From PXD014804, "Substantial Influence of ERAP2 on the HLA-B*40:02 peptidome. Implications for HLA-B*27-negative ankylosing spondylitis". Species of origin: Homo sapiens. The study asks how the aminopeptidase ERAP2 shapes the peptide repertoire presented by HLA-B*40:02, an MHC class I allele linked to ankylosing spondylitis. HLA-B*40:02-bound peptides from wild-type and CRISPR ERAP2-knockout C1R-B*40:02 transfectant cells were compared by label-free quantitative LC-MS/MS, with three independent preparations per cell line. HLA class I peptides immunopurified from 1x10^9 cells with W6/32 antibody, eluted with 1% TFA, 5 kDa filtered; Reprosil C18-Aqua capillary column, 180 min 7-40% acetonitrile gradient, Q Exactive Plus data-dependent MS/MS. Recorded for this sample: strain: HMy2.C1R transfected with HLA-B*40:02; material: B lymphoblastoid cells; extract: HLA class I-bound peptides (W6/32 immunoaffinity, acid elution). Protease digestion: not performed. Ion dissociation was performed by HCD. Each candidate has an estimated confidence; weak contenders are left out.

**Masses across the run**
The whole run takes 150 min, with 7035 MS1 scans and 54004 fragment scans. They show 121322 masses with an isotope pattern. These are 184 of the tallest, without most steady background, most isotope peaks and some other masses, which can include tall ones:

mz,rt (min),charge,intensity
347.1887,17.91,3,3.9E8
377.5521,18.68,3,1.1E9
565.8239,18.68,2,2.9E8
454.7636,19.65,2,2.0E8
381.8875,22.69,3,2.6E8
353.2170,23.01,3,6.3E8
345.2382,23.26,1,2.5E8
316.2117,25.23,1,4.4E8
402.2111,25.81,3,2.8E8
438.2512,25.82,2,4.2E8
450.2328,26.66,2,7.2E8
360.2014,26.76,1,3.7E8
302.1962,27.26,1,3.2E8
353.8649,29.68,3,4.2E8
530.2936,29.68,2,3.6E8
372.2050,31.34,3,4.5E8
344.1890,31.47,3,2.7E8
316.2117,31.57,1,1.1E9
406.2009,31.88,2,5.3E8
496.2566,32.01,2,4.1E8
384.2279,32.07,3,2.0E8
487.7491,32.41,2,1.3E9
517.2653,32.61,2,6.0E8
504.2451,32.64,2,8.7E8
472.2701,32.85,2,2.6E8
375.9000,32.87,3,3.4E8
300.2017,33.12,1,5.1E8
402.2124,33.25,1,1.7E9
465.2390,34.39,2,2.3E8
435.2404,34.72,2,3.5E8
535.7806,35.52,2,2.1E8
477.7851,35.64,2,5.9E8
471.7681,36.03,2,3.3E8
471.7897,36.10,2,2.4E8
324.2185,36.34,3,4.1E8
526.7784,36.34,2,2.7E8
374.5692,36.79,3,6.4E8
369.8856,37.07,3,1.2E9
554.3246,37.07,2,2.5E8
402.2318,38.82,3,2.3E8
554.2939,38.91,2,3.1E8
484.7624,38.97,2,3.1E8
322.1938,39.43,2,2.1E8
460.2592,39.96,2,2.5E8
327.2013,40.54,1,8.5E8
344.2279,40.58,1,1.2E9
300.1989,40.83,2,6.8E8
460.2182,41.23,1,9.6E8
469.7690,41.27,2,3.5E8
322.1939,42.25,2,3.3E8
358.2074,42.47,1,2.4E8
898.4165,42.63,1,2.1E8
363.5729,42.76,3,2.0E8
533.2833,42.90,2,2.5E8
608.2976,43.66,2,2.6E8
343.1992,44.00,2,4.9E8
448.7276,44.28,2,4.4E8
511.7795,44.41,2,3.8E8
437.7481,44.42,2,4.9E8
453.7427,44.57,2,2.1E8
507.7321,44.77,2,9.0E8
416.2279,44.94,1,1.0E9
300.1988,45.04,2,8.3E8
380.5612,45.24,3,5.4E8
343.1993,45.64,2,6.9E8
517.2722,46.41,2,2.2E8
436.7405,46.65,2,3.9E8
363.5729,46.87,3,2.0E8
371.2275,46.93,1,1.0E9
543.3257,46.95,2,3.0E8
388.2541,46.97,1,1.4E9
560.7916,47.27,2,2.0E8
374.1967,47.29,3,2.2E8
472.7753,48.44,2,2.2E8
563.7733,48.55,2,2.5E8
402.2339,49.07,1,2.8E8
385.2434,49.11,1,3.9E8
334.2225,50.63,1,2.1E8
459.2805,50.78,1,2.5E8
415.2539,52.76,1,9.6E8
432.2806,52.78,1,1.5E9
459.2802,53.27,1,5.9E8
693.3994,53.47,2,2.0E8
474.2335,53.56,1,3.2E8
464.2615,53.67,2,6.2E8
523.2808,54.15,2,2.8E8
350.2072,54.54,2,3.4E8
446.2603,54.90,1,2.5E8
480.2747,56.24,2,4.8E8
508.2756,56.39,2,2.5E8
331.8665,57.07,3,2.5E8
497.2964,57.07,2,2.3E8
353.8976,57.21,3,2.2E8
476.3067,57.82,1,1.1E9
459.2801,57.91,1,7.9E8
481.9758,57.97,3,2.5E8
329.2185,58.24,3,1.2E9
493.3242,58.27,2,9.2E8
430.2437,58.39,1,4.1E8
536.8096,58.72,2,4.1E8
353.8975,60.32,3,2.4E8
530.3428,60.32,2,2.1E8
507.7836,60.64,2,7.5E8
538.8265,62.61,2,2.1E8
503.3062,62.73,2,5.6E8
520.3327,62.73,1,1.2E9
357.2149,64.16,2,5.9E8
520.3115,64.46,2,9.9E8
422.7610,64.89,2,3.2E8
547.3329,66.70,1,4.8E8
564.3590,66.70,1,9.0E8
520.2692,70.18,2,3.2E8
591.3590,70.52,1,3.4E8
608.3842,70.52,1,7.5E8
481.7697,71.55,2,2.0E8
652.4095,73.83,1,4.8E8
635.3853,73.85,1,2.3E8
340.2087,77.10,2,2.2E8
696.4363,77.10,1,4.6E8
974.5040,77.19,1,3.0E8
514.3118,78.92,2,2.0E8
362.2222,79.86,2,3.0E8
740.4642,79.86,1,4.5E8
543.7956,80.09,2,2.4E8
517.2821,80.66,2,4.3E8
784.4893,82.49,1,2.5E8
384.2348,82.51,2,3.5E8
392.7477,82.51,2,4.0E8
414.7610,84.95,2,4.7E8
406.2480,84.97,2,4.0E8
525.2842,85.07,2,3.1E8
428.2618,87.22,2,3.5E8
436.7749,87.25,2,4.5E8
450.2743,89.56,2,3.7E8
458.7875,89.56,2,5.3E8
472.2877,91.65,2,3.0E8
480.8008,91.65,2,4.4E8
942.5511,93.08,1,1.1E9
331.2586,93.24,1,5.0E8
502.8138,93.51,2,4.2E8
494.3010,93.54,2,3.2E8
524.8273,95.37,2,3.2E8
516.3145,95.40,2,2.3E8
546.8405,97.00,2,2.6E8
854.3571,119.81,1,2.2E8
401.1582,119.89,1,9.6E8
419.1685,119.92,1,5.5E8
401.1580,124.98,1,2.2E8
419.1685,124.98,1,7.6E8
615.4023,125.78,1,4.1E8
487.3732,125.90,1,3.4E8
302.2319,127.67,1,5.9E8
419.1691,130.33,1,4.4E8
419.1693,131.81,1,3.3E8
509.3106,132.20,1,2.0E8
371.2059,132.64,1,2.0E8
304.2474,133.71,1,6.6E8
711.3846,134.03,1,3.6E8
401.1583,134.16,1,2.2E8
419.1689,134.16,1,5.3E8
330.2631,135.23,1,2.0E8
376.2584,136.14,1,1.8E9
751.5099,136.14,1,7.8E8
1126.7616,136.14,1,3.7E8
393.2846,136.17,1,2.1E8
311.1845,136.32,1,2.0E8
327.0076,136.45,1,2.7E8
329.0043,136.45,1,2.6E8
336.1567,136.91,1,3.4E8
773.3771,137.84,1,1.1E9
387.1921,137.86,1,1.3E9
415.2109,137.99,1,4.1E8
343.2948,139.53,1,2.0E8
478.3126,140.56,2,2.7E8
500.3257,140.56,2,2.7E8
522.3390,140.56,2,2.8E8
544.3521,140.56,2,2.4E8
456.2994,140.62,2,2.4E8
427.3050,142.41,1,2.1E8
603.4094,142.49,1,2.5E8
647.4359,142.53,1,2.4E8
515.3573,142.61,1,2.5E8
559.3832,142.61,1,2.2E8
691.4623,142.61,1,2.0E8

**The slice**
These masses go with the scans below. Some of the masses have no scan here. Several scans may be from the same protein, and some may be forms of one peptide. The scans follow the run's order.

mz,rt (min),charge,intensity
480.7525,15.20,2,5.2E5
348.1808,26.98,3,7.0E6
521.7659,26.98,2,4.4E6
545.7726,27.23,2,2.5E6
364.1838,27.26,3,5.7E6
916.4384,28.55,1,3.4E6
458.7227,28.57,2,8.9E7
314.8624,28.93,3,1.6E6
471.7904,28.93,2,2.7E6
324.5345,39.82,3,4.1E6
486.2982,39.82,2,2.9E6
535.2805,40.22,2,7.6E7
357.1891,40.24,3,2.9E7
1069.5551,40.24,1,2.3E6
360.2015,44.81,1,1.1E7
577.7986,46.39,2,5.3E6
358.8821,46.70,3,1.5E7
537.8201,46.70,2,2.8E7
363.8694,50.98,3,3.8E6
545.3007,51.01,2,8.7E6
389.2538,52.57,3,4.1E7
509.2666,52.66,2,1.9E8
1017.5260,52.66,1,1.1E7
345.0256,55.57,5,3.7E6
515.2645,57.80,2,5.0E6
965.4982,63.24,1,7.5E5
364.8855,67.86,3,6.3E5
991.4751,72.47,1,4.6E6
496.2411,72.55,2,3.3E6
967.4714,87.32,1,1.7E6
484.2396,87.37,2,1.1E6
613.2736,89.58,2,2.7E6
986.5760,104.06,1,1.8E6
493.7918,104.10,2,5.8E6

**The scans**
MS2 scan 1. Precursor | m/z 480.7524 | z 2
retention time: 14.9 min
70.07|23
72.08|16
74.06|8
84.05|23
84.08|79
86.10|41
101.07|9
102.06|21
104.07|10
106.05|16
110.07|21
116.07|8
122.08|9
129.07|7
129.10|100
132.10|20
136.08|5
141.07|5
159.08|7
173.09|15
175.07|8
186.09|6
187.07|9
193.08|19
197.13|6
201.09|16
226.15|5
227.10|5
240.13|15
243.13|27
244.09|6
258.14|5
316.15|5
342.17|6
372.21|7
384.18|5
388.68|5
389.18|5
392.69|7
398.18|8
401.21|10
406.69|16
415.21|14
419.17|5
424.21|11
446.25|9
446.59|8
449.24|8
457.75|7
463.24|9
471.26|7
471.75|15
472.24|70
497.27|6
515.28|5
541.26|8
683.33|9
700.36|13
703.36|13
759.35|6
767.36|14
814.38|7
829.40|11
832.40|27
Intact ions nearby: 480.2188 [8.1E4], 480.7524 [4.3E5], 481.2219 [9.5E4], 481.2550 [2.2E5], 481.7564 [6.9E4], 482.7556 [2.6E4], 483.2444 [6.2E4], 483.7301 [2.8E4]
Ions assigned:
ion	m/z
y(1) +L	132.10
y(6)	703.36
y(7) +E	832.40
b(2) +KE	258.14
b(4) +KE	515.28
b(6) +GQ	700.36
b(7) +E	829.40
b(7)++	415.21
y(2)-H2O	243.13
b(2)-H2O	240.13
b(4)-H2O	497.27
b(6)-NH3	683.33
b(6)-NH3++	342.17
b(7)-NH3++	406.69
precursor-H2O++	471.75
precursor-NH3++	472.24
imm. E-H2O	84.05
imm. K-NH3	84.08
imm. L/I	86.10
imm. Q	101.07
imm. E	102.06
Likeliest peptide: KEKEGQEL
Certainty: 99%

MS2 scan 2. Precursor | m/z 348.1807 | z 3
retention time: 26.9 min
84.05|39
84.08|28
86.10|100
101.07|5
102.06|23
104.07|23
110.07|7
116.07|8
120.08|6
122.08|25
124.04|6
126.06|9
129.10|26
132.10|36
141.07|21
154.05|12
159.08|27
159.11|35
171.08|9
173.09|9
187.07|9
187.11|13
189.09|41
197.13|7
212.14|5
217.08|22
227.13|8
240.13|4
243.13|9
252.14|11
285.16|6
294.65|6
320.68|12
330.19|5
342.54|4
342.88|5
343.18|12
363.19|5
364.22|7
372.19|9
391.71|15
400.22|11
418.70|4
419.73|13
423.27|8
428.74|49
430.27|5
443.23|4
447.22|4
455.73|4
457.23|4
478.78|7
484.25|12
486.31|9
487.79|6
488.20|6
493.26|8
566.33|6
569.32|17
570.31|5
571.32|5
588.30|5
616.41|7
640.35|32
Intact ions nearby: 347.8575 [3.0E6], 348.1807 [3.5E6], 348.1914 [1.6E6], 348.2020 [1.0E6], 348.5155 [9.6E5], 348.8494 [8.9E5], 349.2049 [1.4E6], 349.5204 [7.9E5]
Ions assigned:
ion	m/z
y(1) +L	132.10
y(5)	569.32
y(5)++	285.16
y(6) +A	640.35
y(6)++	320.68
b(2) +SE	217.08
a(2)	189.09
imm. E-H2O	84.05
imm. L/I	86.10
imm. E	102.06
imm. H	110.07
Likeliest peptide: SESVAGSHRL
Certainty: 90%

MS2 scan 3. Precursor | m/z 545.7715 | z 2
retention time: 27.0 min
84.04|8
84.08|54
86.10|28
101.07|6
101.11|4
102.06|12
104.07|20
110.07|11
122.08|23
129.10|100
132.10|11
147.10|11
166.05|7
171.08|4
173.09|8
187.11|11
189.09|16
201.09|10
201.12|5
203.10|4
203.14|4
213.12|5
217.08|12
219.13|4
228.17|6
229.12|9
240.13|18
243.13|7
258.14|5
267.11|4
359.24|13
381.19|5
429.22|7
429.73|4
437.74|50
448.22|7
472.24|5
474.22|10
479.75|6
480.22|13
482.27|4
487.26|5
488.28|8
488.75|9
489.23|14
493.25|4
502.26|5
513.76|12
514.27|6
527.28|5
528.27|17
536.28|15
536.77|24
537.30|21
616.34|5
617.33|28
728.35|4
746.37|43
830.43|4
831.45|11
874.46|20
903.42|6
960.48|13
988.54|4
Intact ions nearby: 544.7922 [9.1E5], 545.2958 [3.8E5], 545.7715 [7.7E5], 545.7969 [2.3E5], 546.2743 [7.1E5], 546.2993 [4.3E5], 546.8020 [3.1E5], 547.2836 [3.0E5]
Ions assigned:
ion	m/z
y(1) +L	132.10
y(3) +AR	359.24
y(5) +EE	617.33
y(6) +E	746.37
y(7) +K	874.46
y(7)++	437.74
b(2) +SE	217.08
b(4) +KE	474.22
b(8)++	480.22
y(6)-H2O	728.35
y(7)-NH3++	429.22
y(8)-H2O++	493.25
a(2)	189.09
imm. E-H2O	84.04
imm. K-NH3	84.08
imm. L/I	86.10
imm. K	101.11
imm. E	102.06
Likeliest peptide: SEKEEEARL
Certainty: 99%

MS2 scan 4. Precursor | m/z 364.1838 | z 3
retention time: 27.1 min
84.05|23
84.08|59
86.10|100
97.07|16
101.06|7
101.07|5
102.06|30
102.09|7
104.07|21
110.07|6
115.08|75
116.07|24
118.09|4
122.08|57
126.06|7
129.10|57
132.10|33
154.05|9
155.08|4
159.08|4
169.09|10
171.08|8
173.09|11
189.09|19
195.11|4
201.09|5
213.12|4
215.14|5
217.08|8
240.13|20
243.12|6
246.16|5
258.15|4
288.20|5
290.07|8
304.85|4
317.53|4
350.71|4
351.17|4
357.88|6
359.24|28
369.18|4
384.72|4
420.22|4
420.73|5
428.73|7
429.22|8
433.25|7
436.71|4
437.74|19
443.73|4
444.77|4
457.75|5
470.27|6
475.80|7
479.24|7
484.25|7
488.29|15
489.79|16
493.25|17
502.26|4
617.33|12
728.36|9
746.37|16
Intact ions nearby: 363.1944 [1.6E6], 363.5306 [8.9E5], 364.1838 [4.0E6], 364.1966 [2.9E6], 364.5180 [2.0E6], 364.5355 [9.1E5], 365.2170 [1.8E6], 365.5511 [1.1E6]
The same neutral mass as scan 3, in a different charge state and at about the same time. Shared peaks include scan 3's b(2), y(1), y(3), y(5), y(6) and y(7)++.
Ions assigned:
ion	m/z
y(1) +L	132.10
y(2) +R	288.20
y(3) +A	359.24
y(4) +E	488.29
y(5) +E	617.33
y(6) +E	746.37
y(7)++ +K	437.74
y(8)++ +E	502.26
b(2) +SE	217.08
b(3)++ +K	173.09
y(4)-H2O	470.27
y(6)-H2O	728.36
y(7)-H2O++	428.73
y(7)-NH3++	429.22
y(8)-H2O++	493.25
a(2)	189.09
imm. E-H2O	84.05
imm. K-NH3	84.08
imm. L/I	86.10
imm. E	102.06
Likeliest peptide: SEKEEEARL
Certainty: 99%

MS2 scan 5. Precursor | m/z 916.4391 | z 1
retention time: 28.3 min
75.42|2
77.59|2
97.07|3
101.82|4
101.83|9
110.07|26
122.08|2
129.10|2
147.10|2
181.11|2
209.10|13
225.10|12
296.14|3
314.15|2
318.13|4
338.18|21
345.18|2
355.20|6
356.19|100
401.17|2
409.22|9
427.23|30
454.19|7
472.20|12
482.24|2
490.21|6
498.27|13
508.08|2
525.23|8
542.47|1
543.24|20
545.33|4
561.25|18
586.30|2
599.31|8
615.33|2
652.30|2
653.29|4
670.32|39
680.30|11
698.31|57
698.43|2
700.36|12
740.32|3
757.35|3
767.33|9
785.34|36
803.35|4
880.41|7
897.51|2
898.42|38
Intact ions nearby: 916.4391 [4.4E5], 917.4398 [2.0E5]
Ions assigned:
ion	m/z
y(3) +HSL	356.19
y(4) +A	427.23
y(6) +TA	599.31
y(7) +T	700.36
b(3) +SET	318.13
b(5) +TA	490.21
b(6) +A	561.25
b(7) +H	698.31
b(8) +S	785.34
y(3)-H2O	338.18
y(4)-H2O	409.22
b(4)-H2O	401.17
b(5)-H2O	472.20
b(6)-H2O	543.24
b(7)-H2O	680.30
b(8)-H2O	767.33
a(7)	670.32
a(8)	757.35
precursor-H2O	898.42
int AH-CO	181.11
int AH	209.10
int HS	225.10
int AHS	296.14
int TTAA	345.18
imm. H	110.07
Likeliest peptide: SETTAAHSL
Certainty: 99%

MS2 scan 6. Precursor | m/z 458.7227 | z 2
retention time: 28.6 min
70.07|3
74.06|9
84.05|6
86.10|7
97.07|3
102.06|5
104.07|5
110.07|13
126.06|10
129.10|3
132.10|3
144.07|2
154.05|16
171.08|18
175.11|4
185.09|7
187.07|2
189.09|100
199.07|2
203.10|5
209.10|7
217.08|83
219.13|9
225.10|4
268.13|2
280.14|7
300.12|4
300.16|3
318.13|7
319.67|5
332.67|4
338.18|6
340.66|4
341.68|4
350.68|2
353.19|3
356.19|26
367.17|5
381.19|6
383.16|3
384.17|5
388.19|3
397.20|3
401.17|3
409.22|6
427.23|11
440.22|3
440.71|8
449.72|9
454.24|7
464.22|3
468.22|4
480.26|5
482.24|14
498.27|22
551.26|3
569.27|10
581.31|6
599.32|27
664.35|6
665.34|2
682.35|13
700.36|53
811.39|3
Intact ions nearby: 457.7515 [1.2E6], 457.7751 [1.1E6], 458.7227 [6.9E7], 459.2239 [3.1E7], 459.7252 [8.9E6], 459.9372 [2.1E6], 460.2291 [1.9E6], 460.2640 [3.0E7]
The same neutral mass as scan 5, in a different charge state and at about the same time. Shared peaks include that scan's b(3), y(3), y(4), y(6) and y(7).
Ions assigned:
ion	m/z
y(1) +L	132.10
y(2) +S	219.13
y(3) +H	356.19
y(4) +A	427.23
y(5) +A	498.27
y(6) +T	599.32
y(6)++	300.16
y(7) +T	700.36
y(7)++	350.68
b(2) +SE	217.08
b(3) +T	318.13
y(3)-H2O	338.18
y(4)-H2O	409.22
y(5)-H2O	480.26
y(6)-H2O	581.31
y(7)-H2O	682.35
y(7)-H2O++	341.68
y(8)-H2O	811.39
b(2)-H2O	199.07
b(3)-H2O	300.12
b(4)-H2O	401.17
b(7)-H2O++	340.66
b(8)-H2O++	384.17
a(2)	189.09
precursor-H2O++	449.72
int TT-CO	175.11
int TT-H2O	185.09
int TT	203.10
int AH	209.10
int HS	225.10
int AAH	280.14
int AAHS	367.17
int TAAH	381.19
imm. T	74.06
imm. E-H2O	84.05
imm. L/I	86.10
imm. E	102.06
imm. H	110.07
Likeliest peptide: SETTAAHSL
Certainty: 99%

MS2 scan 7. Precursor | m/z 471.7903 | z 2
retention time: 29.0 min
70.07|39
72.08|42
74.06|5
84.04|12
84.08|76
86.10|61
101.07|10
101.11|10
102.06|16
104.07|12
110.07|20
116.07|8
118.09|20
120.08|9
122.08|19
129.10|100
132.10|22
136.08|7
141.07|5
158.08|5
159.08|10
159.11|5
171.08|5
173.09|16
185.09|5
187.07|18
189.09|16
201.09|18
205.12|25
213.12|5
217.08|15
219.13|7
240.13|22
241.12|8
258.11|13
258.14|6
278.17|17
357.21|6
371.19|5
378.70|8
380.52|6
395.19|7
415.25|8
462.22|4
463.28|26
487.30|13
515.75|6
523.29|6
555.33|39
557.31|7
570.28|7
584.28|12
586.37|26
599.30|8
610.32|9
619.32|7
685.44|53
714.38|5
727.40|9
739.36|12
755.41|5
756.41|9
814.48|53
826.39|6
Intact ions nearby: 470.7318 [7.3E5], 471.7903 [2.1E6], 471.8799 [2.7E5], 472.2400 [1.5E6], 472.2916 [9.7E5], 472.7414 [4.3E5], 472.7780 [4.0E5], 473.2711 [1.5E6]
Ions assigned:
ion	m/z
y(1) +L	132.10
y(4) +QRA	487.30
y(5) +V	586.37
y(6) +V	685.44
y(7) +E	814.48
b(2) +KE	258.14
b(3) +V	357.21
b(2)-H2O	240.13
b(2)-NH3	241.12
a(1)	101.11
precursor-NH3++	463.28
imm. V	72.08
imm. E-H2O	84.04
imm. K-NH3	84.08
imm. L/I	86.10
imm. Q	101.07
imm. E	102.06
Likeliest peptide: KEVVQRAL
Certainty: 95%

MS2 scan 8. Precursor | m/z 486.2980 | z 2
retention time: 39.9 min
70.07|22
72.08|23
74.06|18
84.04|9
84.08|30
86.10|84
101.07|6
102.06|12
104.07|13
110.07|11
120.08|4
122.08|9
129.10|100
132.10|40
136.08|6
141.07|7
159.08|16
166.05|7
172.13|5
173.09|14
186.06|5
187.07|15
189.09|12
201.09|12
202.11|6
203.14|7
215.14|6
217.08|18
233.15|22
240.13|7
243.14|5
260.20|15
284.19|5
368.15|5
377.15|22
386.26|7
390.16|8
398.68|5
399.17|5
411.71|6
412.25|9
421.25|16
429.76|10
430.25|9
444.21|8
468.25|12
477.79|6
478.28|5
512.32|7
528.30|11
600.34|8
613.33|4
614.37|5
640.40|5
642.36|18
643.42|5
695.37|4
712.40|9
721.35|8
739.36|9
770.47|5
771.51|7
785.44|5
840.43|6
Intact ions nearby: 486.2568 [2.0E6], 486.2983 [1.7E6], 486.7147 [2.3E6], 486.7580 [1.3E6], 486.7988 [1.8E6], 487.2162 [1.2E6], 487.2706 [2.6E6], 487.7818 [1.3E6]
Ions assigned:
ion	m/z
y(1) +I	132.10
y(2) +K	260.20
y(7)	771.51
y(7)++	386.26
b(2) +AE	201.09
b(6)	613.33
b(7) +V	712.40
b(7)-NH3	695.37
a(2)	173.09
precursor-NH3++	477.79
imm. V	72.08
imm. E-H2O	84.04
imm. K-NH3	84.08
imm. L/I	86.10
imm. E	102.06
Likeliest peptide: AEKNGLVKI
Certainty: 99%

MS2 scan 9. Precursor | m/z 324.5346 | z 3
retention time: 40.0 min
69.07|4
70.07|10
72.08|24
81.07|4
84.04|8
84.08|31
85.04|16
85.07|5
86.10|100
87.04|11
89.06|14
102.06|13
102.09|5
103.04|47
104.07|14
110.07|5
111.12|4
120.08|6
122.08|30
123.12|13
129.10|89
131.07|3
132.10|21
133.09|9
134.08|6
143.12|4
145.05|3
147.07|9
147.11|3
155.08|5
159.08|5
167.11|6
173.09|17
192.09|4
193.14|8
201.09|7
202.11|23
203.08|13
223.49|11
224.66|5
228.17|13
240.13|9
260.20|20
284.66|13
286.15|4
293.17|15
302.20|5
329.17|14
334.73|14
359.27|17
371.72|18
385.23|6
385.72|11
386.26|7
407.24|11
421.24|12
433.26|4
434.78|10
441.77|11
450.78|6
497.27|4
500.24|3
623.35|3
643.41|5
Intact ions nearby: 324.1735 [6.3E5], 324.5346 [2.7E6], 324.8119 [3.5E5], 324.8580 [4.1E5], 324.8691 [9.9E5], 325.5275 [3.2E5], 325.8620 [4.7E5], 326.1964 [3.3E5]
Same neutral mass as scan 8, at another charge and at about the same time. Recurring here: that scan's b(2), y(1), y(2) and y(7)++.
Ions assigned:
ion	m/z
y(1) +I	132.10
y(2) +K	260.20
y(3) +V	359.27
y(6) +NGL	643.41
y(7)++ +K	386.26
y(8)++ +E	450.78
b(2) +AE	201.09
b(5) +KNG	500.24
y(8)-H2O++	441.77
a(2)	173.09
imm. V	72.08
imm. E-H2O	84.04
imm. K-NH3	84.08
imm. L/I	86.10
imm. E	102.06
Likeliest peptide: AEKNGLVKI
Certainty: 99%

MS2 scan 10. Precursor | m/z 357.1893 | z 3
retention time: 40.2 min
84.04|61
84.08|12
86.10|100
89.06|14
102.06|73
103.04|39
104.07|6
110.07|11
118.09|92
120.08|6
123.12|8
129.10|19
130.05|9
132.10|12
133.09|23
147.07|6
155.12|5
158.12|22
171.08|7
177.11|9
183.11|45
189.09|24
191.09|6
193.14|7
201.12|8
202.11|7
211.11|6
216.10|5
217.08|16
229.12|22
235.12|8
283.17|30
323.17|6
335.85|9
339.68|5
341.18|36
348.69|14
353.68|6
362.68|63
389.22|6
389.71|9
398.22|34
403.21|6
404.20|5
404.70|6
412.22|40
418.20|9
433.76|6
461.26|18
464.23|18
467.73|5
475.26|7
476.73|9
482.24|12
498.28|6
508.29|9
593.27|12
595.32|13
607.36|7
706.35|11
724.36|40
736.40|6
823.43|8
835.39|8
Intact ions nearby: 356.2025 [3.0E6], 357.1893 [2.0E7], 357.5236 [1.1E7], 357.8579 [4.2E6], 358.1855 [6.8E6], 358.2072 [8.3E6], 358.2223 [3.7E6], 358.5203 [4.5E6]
Ions assigned:
ion	m/z
y(1) +V	118.09
b(2) +SE	217.08
b(4) +KH	482.24
b(5) +I	595.32
b(6) +E	724.36
b(6)++	362.68
b(7) +V	823.43
b(7)++	412.22
y(2)-H2O	229.12
b(4)-H2O	464.23
b(6)-H2O	706.35
b(6)-H2O++	353.68
b(7)-H2O++	403.21
b(8)-H2O++	467.73
a(2)	189.09
int EKHI	508.29
imm. E-H2O	84.04
imm. K-NH3	84.08
imm. L/I	86.10
imm. E	102.06
imm. H	110.07
Likeliest peptide: SEKHIEVEV
Certainty: 99%

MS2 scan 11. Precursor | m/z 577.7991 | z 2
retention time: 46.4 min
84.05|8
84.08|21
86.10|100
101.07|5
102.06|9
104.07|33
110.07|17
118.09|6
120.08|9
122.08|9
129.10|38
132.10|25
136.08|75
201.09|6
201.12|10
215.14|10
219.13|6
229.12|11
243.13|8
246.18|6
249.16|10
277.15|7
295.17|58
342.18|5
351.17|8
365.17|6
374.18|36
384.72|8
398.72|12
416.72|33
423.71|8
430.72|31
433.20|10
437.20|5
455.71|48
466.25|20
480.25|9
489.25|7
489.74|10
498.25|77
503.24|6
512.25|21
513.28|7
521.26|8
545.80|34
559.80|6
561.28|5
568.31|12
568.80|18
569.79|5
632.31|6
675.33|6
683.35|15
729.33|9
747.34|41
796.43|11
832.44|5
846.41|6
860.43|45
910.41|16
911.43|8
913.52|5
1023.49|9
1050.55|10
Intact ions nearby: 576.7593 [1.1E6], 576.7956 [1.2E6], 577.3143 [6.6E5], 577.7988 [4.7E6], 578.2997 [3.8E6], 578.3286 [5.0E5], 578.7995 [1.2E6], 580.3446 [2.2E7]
Ions assigned:
ion	m/z
y(1) +L	132.10
y(2) +Y	295.17
b(4)	561.28
b(5) +A	632.31
b(6) +D	747.34
b(6)++	374.18
b(7) +I	860.43
b(7)++	430.72
b(8) +Y	1023.49
b(8)++	512.25
y(2)-H2O	277.15
b(6)-CH4SO	683.35
b(6)-H2O	729.33
b(6)-H2O++	365.17
b(7)-CH4SO	796.43
b(8)-H2O++	503.24
a(7)	832.44
precursor-CH4SO++	545.80
int DI-CO	201.12
int DI	229.12
imm. E-H2O	84.05
imm. K-NH3	84.08
imm. L/I	86.10
imm. E	102.06
imm. Y	136.08
Likeliest peptide: REKM(ox)ADIYL
Certainty: 99%

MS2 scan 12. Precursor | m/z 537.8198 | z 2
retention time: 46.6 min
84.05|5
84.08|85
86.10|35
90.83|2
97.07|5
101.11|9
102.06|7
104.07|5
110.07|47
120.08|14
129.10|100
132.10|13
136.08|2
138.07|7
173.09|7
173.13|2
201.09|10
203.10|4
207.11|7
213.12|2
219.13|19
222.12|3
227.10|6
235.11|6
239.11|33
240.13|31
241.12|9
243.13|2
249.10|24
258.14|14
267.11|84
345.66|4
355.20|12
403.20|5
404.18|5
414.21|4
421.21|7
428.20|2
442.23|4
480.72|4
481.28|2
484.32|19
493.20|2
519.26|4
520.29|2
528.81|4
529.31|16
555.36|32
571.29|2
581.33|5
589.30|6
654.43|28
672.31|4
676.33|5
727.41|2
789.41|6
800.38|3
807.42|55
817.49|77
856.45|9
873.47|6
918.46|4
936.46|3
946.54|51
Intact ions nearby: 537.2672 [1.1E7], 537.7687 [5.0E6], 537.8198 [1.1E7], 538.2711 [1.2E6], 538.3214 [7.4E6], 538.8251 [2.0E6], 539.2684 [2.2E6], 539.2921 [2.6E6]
Ions assigned:
ion	m/z
y(1) +L	132.10
y(4) +PRV	484.32
y(5) +A	555.36
y(6) +V	654.43
y(7) +Y	817.49
y(8) +E	946.54
b(2) +KE	258.14
b(3) +Y	421.21
b(2)-H2O	240.13
b(2)-NH3	241.12
b(3)-H2O	403.20
b(3)-NH3	404.18
a(1)	101.11
precursor-H2O++	528.81
precursor-NH3++	529.31
imm. E-H2O	84.05
imm. K-NH3	84.08
imm. L/I	86.10
imm. E	102.06
imm. Y	136.08
Likeliest peptide: KEYVAPRVL
Certainty: 99%

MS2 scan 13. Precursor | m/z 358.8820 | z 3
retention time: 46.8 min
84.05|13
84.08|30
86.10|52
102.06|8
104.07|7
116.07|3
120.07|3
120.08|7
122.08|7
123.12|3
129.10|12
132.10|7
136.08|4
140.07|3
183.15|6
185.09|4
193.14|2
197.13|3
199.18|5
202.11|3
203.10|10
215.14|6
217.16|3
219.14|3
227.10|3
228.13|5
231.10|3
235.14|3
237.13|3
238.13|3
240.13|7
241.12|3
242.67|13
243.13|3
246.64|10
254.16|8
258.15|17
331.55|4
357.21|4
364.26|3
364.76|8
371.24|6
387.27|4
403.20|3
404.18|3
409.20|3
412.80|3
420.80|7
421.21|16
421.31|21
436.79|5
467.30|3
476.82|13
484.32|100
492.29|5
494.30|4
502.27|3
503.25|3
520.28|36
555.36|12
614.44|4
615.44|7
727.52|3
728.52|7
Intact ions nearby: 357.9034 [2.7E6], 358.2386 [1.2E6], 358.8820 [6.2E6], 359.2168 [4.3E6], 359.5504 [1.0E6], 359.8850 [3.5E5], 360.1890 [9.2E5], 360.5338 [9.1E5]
Same neutral mass as scan 12, in a different charge state and at about the same time. Recurring here: scan 12's b(2), b(3), y(1), y(4) and y(5).
Ions assigned:
ion	m/z
y(1) +L	132.10
y(3) +RV	387.27
y(4) +P	484.32
y(4)++	242.67
y(5) +A	555.36
b(2) +KE	258.15
b(3) +Y	421.21
b(4) +V	520.28
y(4)-NH3	467.30
b(2)-H2O	240.13
b(2)-NH3	241.12
b(3)-H2O	403.20
b(3)-NH3	404.18
b(4)-H2O	502.27
b(4)-NH3	503.25
int PR	254.16
imm. E-H2O	84.05
imm. K-NH3	84.08
imm. L/I	86.10
imm. E	102.06
imm. Y	136.08
Likeliest peptide: KEYVAPRVL
Certainty: 99%

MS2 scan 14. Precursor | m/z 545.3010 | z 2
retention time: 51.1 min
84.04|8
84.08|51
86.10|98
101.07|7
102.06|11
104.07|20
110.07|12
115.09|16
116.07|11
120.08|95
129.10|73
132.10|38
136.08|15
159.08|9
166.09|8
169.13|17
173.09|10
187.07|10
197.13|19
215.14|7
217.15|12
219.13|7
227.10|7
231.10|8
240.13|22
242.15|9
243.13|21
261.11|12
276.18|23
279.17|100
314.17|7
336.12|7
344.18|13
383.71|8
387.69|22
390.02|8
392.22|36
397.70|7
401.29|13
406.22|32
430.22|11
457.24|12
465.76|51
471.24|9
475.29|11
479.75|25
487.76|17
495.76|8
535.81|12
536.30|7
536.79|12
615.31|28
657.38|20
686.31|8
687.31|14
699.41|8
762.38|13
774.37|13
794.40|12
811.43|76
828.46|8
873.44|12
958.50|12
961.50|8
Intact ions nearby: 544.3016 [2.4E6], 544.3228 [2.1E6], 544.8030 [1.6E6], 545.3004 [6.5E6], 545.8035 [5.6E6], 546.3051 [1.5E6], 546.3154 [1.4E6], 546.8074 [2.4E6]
Ions assigned:
ion	m/z
y(1) +L	132.10
y(2) +F	279.17
y(4) +PV	475.29
y(8)	961.50
b(5)	615.31
b(7) +PV	811.43
b(7)++	406.22
b(8) +F	958.50
b(8)++	479.75
b(2)-H2O	240.13
b(7)-NH3	794.40
b(7)-NH3++	397.70
b(8)-NH3++	471.24
precursor-H2O++	536.30
precursor-NH3++	536.79
int PV-CO	169.13
int PV	197.13
imm. E-H2O	84.04
imm. K-NH3	84.08
imm. L/I	86.10
imm. E	102.06
imm. F	120.08
Likeliest peptide: KEKNDPVFL
Certainty: 99%

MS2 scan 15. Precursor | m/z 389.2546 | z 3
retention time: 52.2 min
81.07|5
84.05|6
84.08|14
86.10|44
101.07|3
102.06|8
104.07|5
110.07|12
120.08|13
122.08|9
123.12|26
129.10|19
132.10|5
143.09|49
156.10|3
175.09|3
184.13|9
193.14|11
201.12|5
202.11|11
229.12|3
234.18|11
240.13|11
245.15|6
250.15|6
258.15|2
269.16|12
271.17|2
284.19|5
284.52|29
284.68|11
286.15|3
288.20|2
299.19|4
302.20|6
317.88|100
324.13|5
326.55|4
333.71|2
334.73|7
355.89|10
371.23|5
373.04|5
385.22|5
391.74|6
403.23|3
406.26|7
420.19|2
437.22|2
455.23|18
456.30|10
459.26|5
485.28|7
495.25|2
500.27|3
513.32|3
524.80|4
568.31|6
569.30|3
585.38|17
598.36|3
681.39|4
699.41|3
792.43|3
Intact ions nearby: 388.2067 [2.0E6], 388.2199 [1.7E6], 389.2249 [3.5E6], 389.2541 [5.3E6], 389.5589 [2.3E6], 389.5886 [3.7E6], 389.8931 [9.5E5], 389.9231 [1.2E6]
Ions assigned: no assignments
Likeliest peptide: unidentified

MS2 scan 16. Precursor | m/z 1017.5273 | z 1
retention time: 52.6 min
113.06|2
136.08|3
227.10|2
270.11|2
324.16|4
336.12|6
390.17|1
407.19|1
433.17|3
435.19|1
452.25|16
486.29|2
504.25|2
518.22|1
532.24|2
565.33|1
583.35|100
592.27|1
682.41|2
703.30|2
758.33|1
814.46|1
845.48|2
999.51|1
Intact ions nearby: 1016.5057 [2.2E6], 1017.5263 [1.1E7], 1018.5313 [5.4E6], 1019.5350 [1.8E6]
Ions assigned:
ion	m/z
y(4)	486.29
y(5) +P	583.35
y(6) +V	682.41
y(7) +Y	845.48
b(3) +GDY	336.12
b(4) +V	435.19
b(5) +P	532.24
b(7) +PE	758.33
y(5)-H2O	565.33
a(4)	407.19
a(5)	504.25
precursor-H2O	999.51
int PE	227.10
int PPE	324.16
int PPEK	452.25
imm. Y	136.08
Likeliest peptide: GDYVPPEKL
Certainty: 99%

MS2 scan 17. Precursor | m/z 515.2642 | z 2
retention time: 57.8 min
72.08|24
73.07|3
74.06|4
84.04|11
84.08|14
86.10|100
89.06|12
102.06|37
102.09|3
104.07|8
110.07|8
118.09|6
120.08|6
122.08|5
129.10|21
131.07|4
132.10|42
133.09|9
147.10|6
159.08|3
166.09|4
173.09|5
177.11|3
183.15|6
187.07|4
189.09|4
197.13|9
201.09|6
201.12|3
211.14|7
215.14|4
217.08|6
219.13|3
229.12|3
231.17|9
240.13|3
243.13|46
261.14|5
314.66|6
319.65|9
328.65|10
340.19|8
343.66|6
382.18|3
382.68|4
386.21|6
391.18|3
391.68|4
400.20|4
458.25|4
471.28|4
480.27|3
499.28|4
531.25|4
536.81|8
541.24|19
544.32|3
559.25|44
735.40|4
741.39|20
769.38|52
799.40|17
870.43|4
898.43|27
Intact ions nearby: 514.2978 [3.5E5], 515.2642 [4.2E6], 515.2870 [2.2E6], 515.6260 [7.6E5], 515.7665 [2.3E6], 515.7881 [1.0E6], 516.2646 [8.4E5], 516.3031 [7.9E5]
Ions assigned:
ion	m/z
y(1) +L	132.10
y(2) +E	261.14
y(4) +PL	471.28
b(5)	559.25
b(6)++ +P	328.65
b(7) +L	769.38
b(8) +E	898.43
y(2)-H2O	243.13
b(5)-H2O	541.24
b(6)-H2O++	319.65
a(5)	531.25
a(7)	741.39
a(8)	870.43
int EG-CO	159.08
int PL-CO	183.15
int EG	187.07
int PL	211.14
int PLE	340.19
imm. E-H2O	84.04
imm. L/I	86.10
imm. E	102.06
Likeliest peptide: REEGSPLEL
Certainty: 99%

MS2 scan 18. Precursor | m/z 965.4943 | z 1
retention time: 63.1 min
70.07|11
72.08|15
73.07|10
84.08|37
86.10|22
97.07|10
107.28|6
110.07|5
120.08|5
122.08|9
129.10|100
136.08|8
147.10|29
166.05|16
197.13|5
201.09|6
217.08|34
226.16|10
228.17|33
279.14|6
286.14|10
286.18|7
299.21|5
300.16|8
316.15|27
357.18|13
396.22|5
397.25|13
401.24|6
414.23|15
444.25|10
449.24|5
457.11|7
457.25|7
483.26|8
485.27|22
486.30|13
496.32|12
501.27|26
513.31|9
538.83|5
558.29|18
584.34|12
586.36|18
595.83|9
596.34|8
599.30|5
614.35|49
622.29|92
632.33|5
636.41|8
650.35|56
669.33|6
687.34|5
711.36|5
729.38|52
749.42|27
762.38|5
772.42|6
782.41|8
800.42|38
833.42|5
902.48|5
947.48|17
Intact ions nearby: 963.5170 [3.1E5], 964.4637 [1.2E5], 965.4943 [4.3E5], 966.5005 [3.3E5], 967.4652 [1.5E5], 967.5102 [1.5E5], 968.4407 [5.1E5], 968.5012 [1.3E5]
Ions assigned:
ion	m/z
y(6)	650.35
y(7) +V	749.42
b(2) +SE	217.08
b(3) +V	316.15
b(4) +K	444.25
b(5) +G	501.27
b(6) +L	614.35
b(7) +D	729.38
b(8) +A	800.42
b(6)-H2O	596.34
b(7)-H2O	711.36
b(8)-H2O	782.41
a(6)	586.36
a(8)	772.42
precursor-H2O	947.48
int GLD	286.14
int KGL	299.21
int LDA	300.16
int GLDA	357.18
int EVKG	414.23
imm. V	72.08
imm. K-NH3	84.08
imm. L/I	86.10
imm. F	120.08
Likeliest peptide: SEVKGLDAF
Certainty: 99%

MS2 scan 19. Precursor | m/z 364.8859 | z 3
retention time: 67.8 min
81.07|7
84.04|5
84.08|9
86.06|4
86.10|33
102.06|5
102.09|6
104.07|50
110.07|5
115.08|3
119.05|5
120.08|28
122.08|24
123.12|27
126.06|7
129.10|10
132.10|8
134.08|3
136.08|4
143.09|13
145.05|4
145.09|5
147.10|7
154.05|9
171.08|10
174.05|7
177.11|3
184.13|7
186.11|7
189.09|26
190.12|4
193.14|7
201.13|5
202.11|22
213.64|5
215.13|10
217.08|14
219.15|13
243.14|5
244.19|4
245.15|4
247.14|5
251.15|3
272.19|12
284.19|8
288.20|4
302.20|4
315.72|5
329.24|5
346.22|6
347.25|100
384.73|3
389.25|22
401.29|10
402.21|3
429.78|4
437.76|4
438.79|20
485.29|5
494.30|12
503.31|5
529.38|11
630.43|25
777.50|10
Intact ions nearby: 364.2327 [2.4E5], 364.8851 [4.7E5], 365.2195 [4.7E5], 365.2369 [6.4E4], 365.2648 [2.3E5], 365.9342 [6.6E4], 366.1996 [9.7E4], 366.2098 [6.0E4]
Ions assigned:
ion	m/z
y(1) +L	132.10
y(2) +R	288.20
y(3) +I	401.29
y(4) +K	529.38
y(5) +T	630.43
y(5)++	315.72
y(6) +F	777.50
y(6)++	389.25
y(7)++ +V	438.79
y(8)++ +E	503.31
b(2) +SE	217.08
y(7)-H2O++	429.78
y(8)-H2O++	494.30
a(2)	189.09
imm. E-H2O	84.04
imm. K-NH3	84.08
imm. L/I	86.10
imm. E	102.06
imm. F	120.08
Likeliest peptide: SEVFTKIRL
Certainty: 99%

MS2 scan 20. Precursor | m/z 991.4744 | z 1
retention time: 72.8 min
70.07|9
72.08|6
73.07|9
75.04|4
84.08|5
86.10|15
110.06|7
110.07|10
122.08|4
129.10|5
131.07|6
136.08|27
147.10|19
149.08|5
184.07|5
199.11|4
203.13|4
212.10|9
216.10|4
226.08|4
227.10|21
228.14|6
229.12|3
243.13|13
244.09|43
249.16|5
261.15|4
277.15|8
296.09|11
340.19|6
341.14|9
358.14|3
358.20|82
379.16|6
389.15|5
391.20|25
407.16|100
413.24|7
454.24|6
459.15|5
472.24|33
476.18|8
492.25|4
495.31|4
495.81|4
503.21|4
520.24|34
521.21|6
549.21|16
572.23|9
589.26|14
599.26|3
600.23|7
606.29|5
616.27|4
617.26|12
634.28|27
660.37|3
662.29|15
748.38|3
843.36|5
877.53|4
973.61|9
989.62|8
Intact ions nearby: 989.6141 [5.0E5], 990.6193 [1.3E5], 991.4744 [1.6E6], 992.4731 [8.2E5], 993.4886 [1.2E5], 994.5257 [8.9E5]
Ions assigned:
ion	m/z
y(2) +EL	261.15
y(3) +P	358.20
y(4) +N	472.24
y(6) +YL	748.38
b(2) +NE	244.09
b(3) +Y	407.16
b(4) +L	520.24
b(5) +N	634.28
y(2)-H2O	243.13
y(3)-H2O	340.19
b(4)-NH3	503.21
b(5)-H2O	616.27
b(5)-NH3	617.26
b(7)-NH3	843.36
a(2)	216.10
a(3)	379.16
a(4)	492.25
a(5)	606.29
int PE-CO	199.11
int NP	212.10
int PE	227.10
int LN	228.14
int YL-CO	249.16
int YL	277.15
int NPE	341.14
int YLN	391.20
imm. P	70.07
imm. L/I	86.10
imm. Y	136.08
Likeliest peptide: NEYLNPEL
Certainty: 99%

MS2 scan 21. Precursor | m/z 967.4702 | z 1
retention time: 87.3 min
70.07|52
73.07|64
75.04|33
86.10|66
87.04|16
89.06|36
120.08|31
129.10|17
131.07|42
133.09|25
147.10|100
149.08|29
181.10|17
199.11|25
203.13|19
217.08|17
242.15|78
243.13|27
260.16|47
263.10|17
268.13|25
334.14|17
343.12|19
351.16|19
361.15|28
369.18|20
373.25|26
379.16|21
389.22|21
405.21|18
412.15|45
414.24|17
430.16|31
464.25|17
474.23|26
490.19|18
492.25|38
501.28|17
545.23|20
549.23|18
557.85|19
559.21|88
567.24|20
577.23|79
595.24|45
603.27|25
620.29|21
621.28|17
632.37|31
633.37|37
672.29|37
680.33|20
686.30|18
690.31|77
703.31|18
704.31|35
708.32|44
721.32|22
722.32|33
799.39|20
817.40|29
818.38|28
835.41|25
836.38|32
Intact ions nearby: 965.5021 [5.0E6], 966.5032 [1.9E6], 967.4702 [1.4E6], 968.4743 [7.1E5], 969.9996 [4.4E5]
Ions assigned:
ion	m/z
y(2) +QL	260.16
y(3) +L	373.25
b(2) +SE	217.08
b(6)	595.24
b(7) +L	708.32
b(8) +Q	836.38
y(2)-H2O	242.15
b(4)-H2O	343.12
b(5)-H2O	430.16
b(6)-H2O	577.23
b(7)-H2O	690.31
b(8)-H2O	818.38
a(6)	567.24
a(7)	680.33
int SGSF	379.16
int GSFL	405.21
imm. L/I	86.10
imm. F	120.08
Likeliest peptide: SESGSFLQL
Certainty: 99%

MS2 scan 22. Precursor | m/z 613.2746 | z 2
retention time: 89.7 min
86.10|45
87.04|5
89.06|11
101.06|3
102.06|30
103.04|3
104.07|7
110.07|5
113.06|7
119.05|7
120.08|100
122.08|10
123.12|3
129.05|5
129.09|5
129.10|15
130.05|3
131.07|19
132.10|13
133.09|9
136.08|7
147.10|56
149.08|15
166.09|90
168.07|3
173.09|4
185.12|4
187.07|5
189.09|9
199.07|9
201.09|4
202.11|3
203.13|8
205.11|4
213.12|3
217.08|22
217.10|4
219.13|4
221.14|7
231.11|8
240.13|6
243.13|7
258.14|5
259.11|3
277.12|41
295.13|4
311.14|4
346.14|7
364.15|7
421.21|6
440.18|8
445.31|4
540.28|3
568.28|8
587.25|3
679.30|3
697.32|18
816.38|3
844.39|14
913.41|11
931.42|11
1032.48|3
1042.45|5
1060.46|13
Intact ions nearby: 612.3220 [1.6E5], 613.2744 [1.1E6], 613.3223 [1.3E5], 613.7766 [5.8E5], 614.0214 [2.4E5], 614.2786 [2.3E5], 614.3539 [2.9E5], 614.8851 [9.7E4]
Ions assigned:
ion	m/z
y(1) +F	166.09
y(2) +E	295.13
b(2) +KE	258.14
b(3) +Y	421.21
b(4) +F	568.28
b(5) +E	697.32
b(6) +F	844.39
b(7) +S	931.42
b(8) +E	1060.46
y(2)-H2O	277.12
y(3)-H2O	364.15
b(2)-H2O	240.13
b(5)-H2O	679.30
b(7)-H2O	913.41
b(8)-H2O	1042.45
a(4)	540.28
int SE-CO	189.09
int SE-H2O	199.07
int SE	217.08
int YF	311.14
int EYF	440.18
int YFEF	587.25
imm. E	102.06
imm. F	120.08
imm. Y	136.08
Likeliest peptide: KEYFEFSEF
Certainty: 99%

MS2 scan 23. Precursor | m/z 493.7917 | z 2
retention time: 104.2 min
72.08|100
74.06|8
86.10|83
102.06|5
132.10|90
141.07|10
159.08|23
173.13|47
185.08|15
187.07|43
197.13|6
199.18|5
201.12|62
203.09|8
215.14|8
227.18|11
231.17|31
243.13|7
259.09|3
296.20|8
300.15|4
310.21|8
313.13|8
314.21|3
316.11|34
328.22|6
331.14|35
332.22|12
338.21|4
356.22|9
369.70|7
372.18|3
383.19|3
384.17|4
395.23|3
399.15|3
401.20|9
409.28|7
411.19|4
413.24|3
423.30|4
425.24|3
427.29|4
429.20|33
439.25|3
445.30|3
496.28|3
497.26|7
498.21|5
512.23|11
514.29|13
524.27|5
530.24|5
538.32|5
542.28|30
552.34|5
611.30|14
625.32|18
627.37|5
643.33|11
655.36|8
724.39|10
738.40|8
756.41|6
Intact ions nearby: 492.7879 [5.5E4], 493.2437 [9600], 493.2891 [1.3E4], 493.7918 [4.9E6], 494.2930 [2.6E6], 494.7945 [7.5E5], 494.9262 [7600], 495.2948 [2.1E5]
Ions assigned:
ion	m/z
y(1) +L	132.10
y(2) +V	231.17
y(3) +T	332.22
y(4) +I	445.30
b(2) +GE	187.07
b(3) +E	316.11
b(4) +I	429.20
b(5) +L	542.28
b(6) +I	655.36
b(7) +T	756.41
y(3)-H2O	314.21
y(4)-H2O	427.29
b(4)-H2O	411.19
b(5)-H2O	524.27
b(7)-H2O	738.40
a(2)	159.08
a(4)	401.20
a(5)	514.29
a(6)	627.37
int TV-CO	173.13
int IT-H2O	197.13
int IL-CO	199.18
int TV	201.12
int IT	215.14
int IL	227.18
int EI	243.13
int EE	259.09
int LIT-H2O	310.21
int LIT	328.22
int EIL-H2O	338.21
int EIL	356.22
int EEI	372.18
imm. V	72.08
imm. T	74.06
imm. L/I	86.10
imm. E	102.06
Likeliest peptide: GEEILITVL
Certainty: 99%

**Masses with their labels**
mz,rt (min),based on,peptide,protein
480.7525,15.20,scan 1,KEKEGQEL,BCAS1
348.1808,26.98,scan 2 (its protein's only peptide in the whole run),SESVAGSHRL,HIPK3 (rests on one peptide)
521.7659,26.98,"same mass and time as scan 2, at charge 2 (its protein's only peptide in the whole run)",SESVAGSHRL,HIPK3 (rests on one peptide)
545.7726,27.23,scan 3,SEKEEEARL,PES1
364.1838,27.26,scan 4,SEKEEEARL,PES1
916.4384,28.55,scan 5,SETTAAHSL,NEK6
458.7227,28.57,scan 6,SETTAAHSL,NEK6
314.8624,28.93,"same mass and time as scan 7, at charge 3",KEVVQRAL,TTC27
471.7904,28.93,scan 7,KEVVQRAL,TTC27
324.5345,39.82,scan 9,AEKNGLVKI,SLC3A2
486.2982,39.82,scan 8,AEKNGLVKI,SLC3A2
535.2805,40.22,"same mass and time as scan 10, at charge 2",SEKHIEVEV,NOL11
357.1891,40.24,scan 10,SEKHIEVEV,NOL11
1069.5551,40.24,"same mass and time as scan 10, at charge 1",SEKHIEVEV,NOL11
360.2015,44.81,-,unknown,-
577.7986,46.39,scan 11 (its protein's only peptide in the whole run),REKM(ox)ADIYL,TTC21B (rests on one peptide)
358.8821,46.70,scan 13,KEYVAPRVL,IPO8
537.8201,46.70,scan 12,KEYVAPRVL,IPO8
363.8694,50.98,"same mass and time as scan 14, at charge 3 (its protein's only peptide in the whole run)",KEKNDPVFL,BRIP1 (rests on one peptide)
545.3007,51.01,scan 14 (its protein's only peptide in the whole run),KEKNDPVFL,BRIP1 (rests on one peptide)
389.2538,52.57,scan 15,unknown,-
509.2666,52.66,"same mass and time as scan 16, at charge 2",GDYVPPEKL,PES1
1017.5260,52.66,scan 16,GDYVPPEKL,PES1
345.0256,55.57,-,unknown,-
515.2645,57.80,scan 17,REEGSPLEL,SLC3A2
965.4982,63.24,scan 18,SEVKGLDAF,TTC27
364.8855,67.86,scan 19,SEVFTKIRL,ZW10
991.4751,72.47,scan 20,NEYLNPEL,ASF1B
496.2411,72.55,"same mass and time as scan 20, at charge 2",NEYLNPEL,ASF1B
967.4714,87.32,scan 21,SESGSFLQL,TTC27
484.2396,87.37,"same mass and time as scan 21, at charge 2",SESGSFLQL,TTC27
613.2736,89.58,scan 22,KEYFEFSEF,IPO8
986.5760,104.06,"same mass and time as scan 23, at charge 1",GEEILITVL,EIF5A (or a close relative)
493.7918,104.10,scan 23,GEEILITVL,EIF5A (or a close relative)

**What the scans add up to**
- Scans 3, 4 and 16: 2 peptides of Pescadillo homolog (PES1, O00541). These scans cover residues 432-440 and 488-496 of its 588 residues.
- Scans 7, 18 and 21: 3 peptides of Tetratricopeptide repeat protein 27 (TTC27, Q6P3X3). These scans cover residues 29-37, 131-139 and 758-765 of its 843 residues.
- Scans 8, 9 and 17: 2 peptides of Amino acid transporter heavy chain SLC3A2 (SLC3A2, P08195). These scans cover residues 138-146 and 603-611 of its 630 residues.
- Scans 12, 13 and 22: 2 peptides of Importin-8 (IPO8, O15397). These scans cover residues 284-292 and 315-323 of its 1037 residues.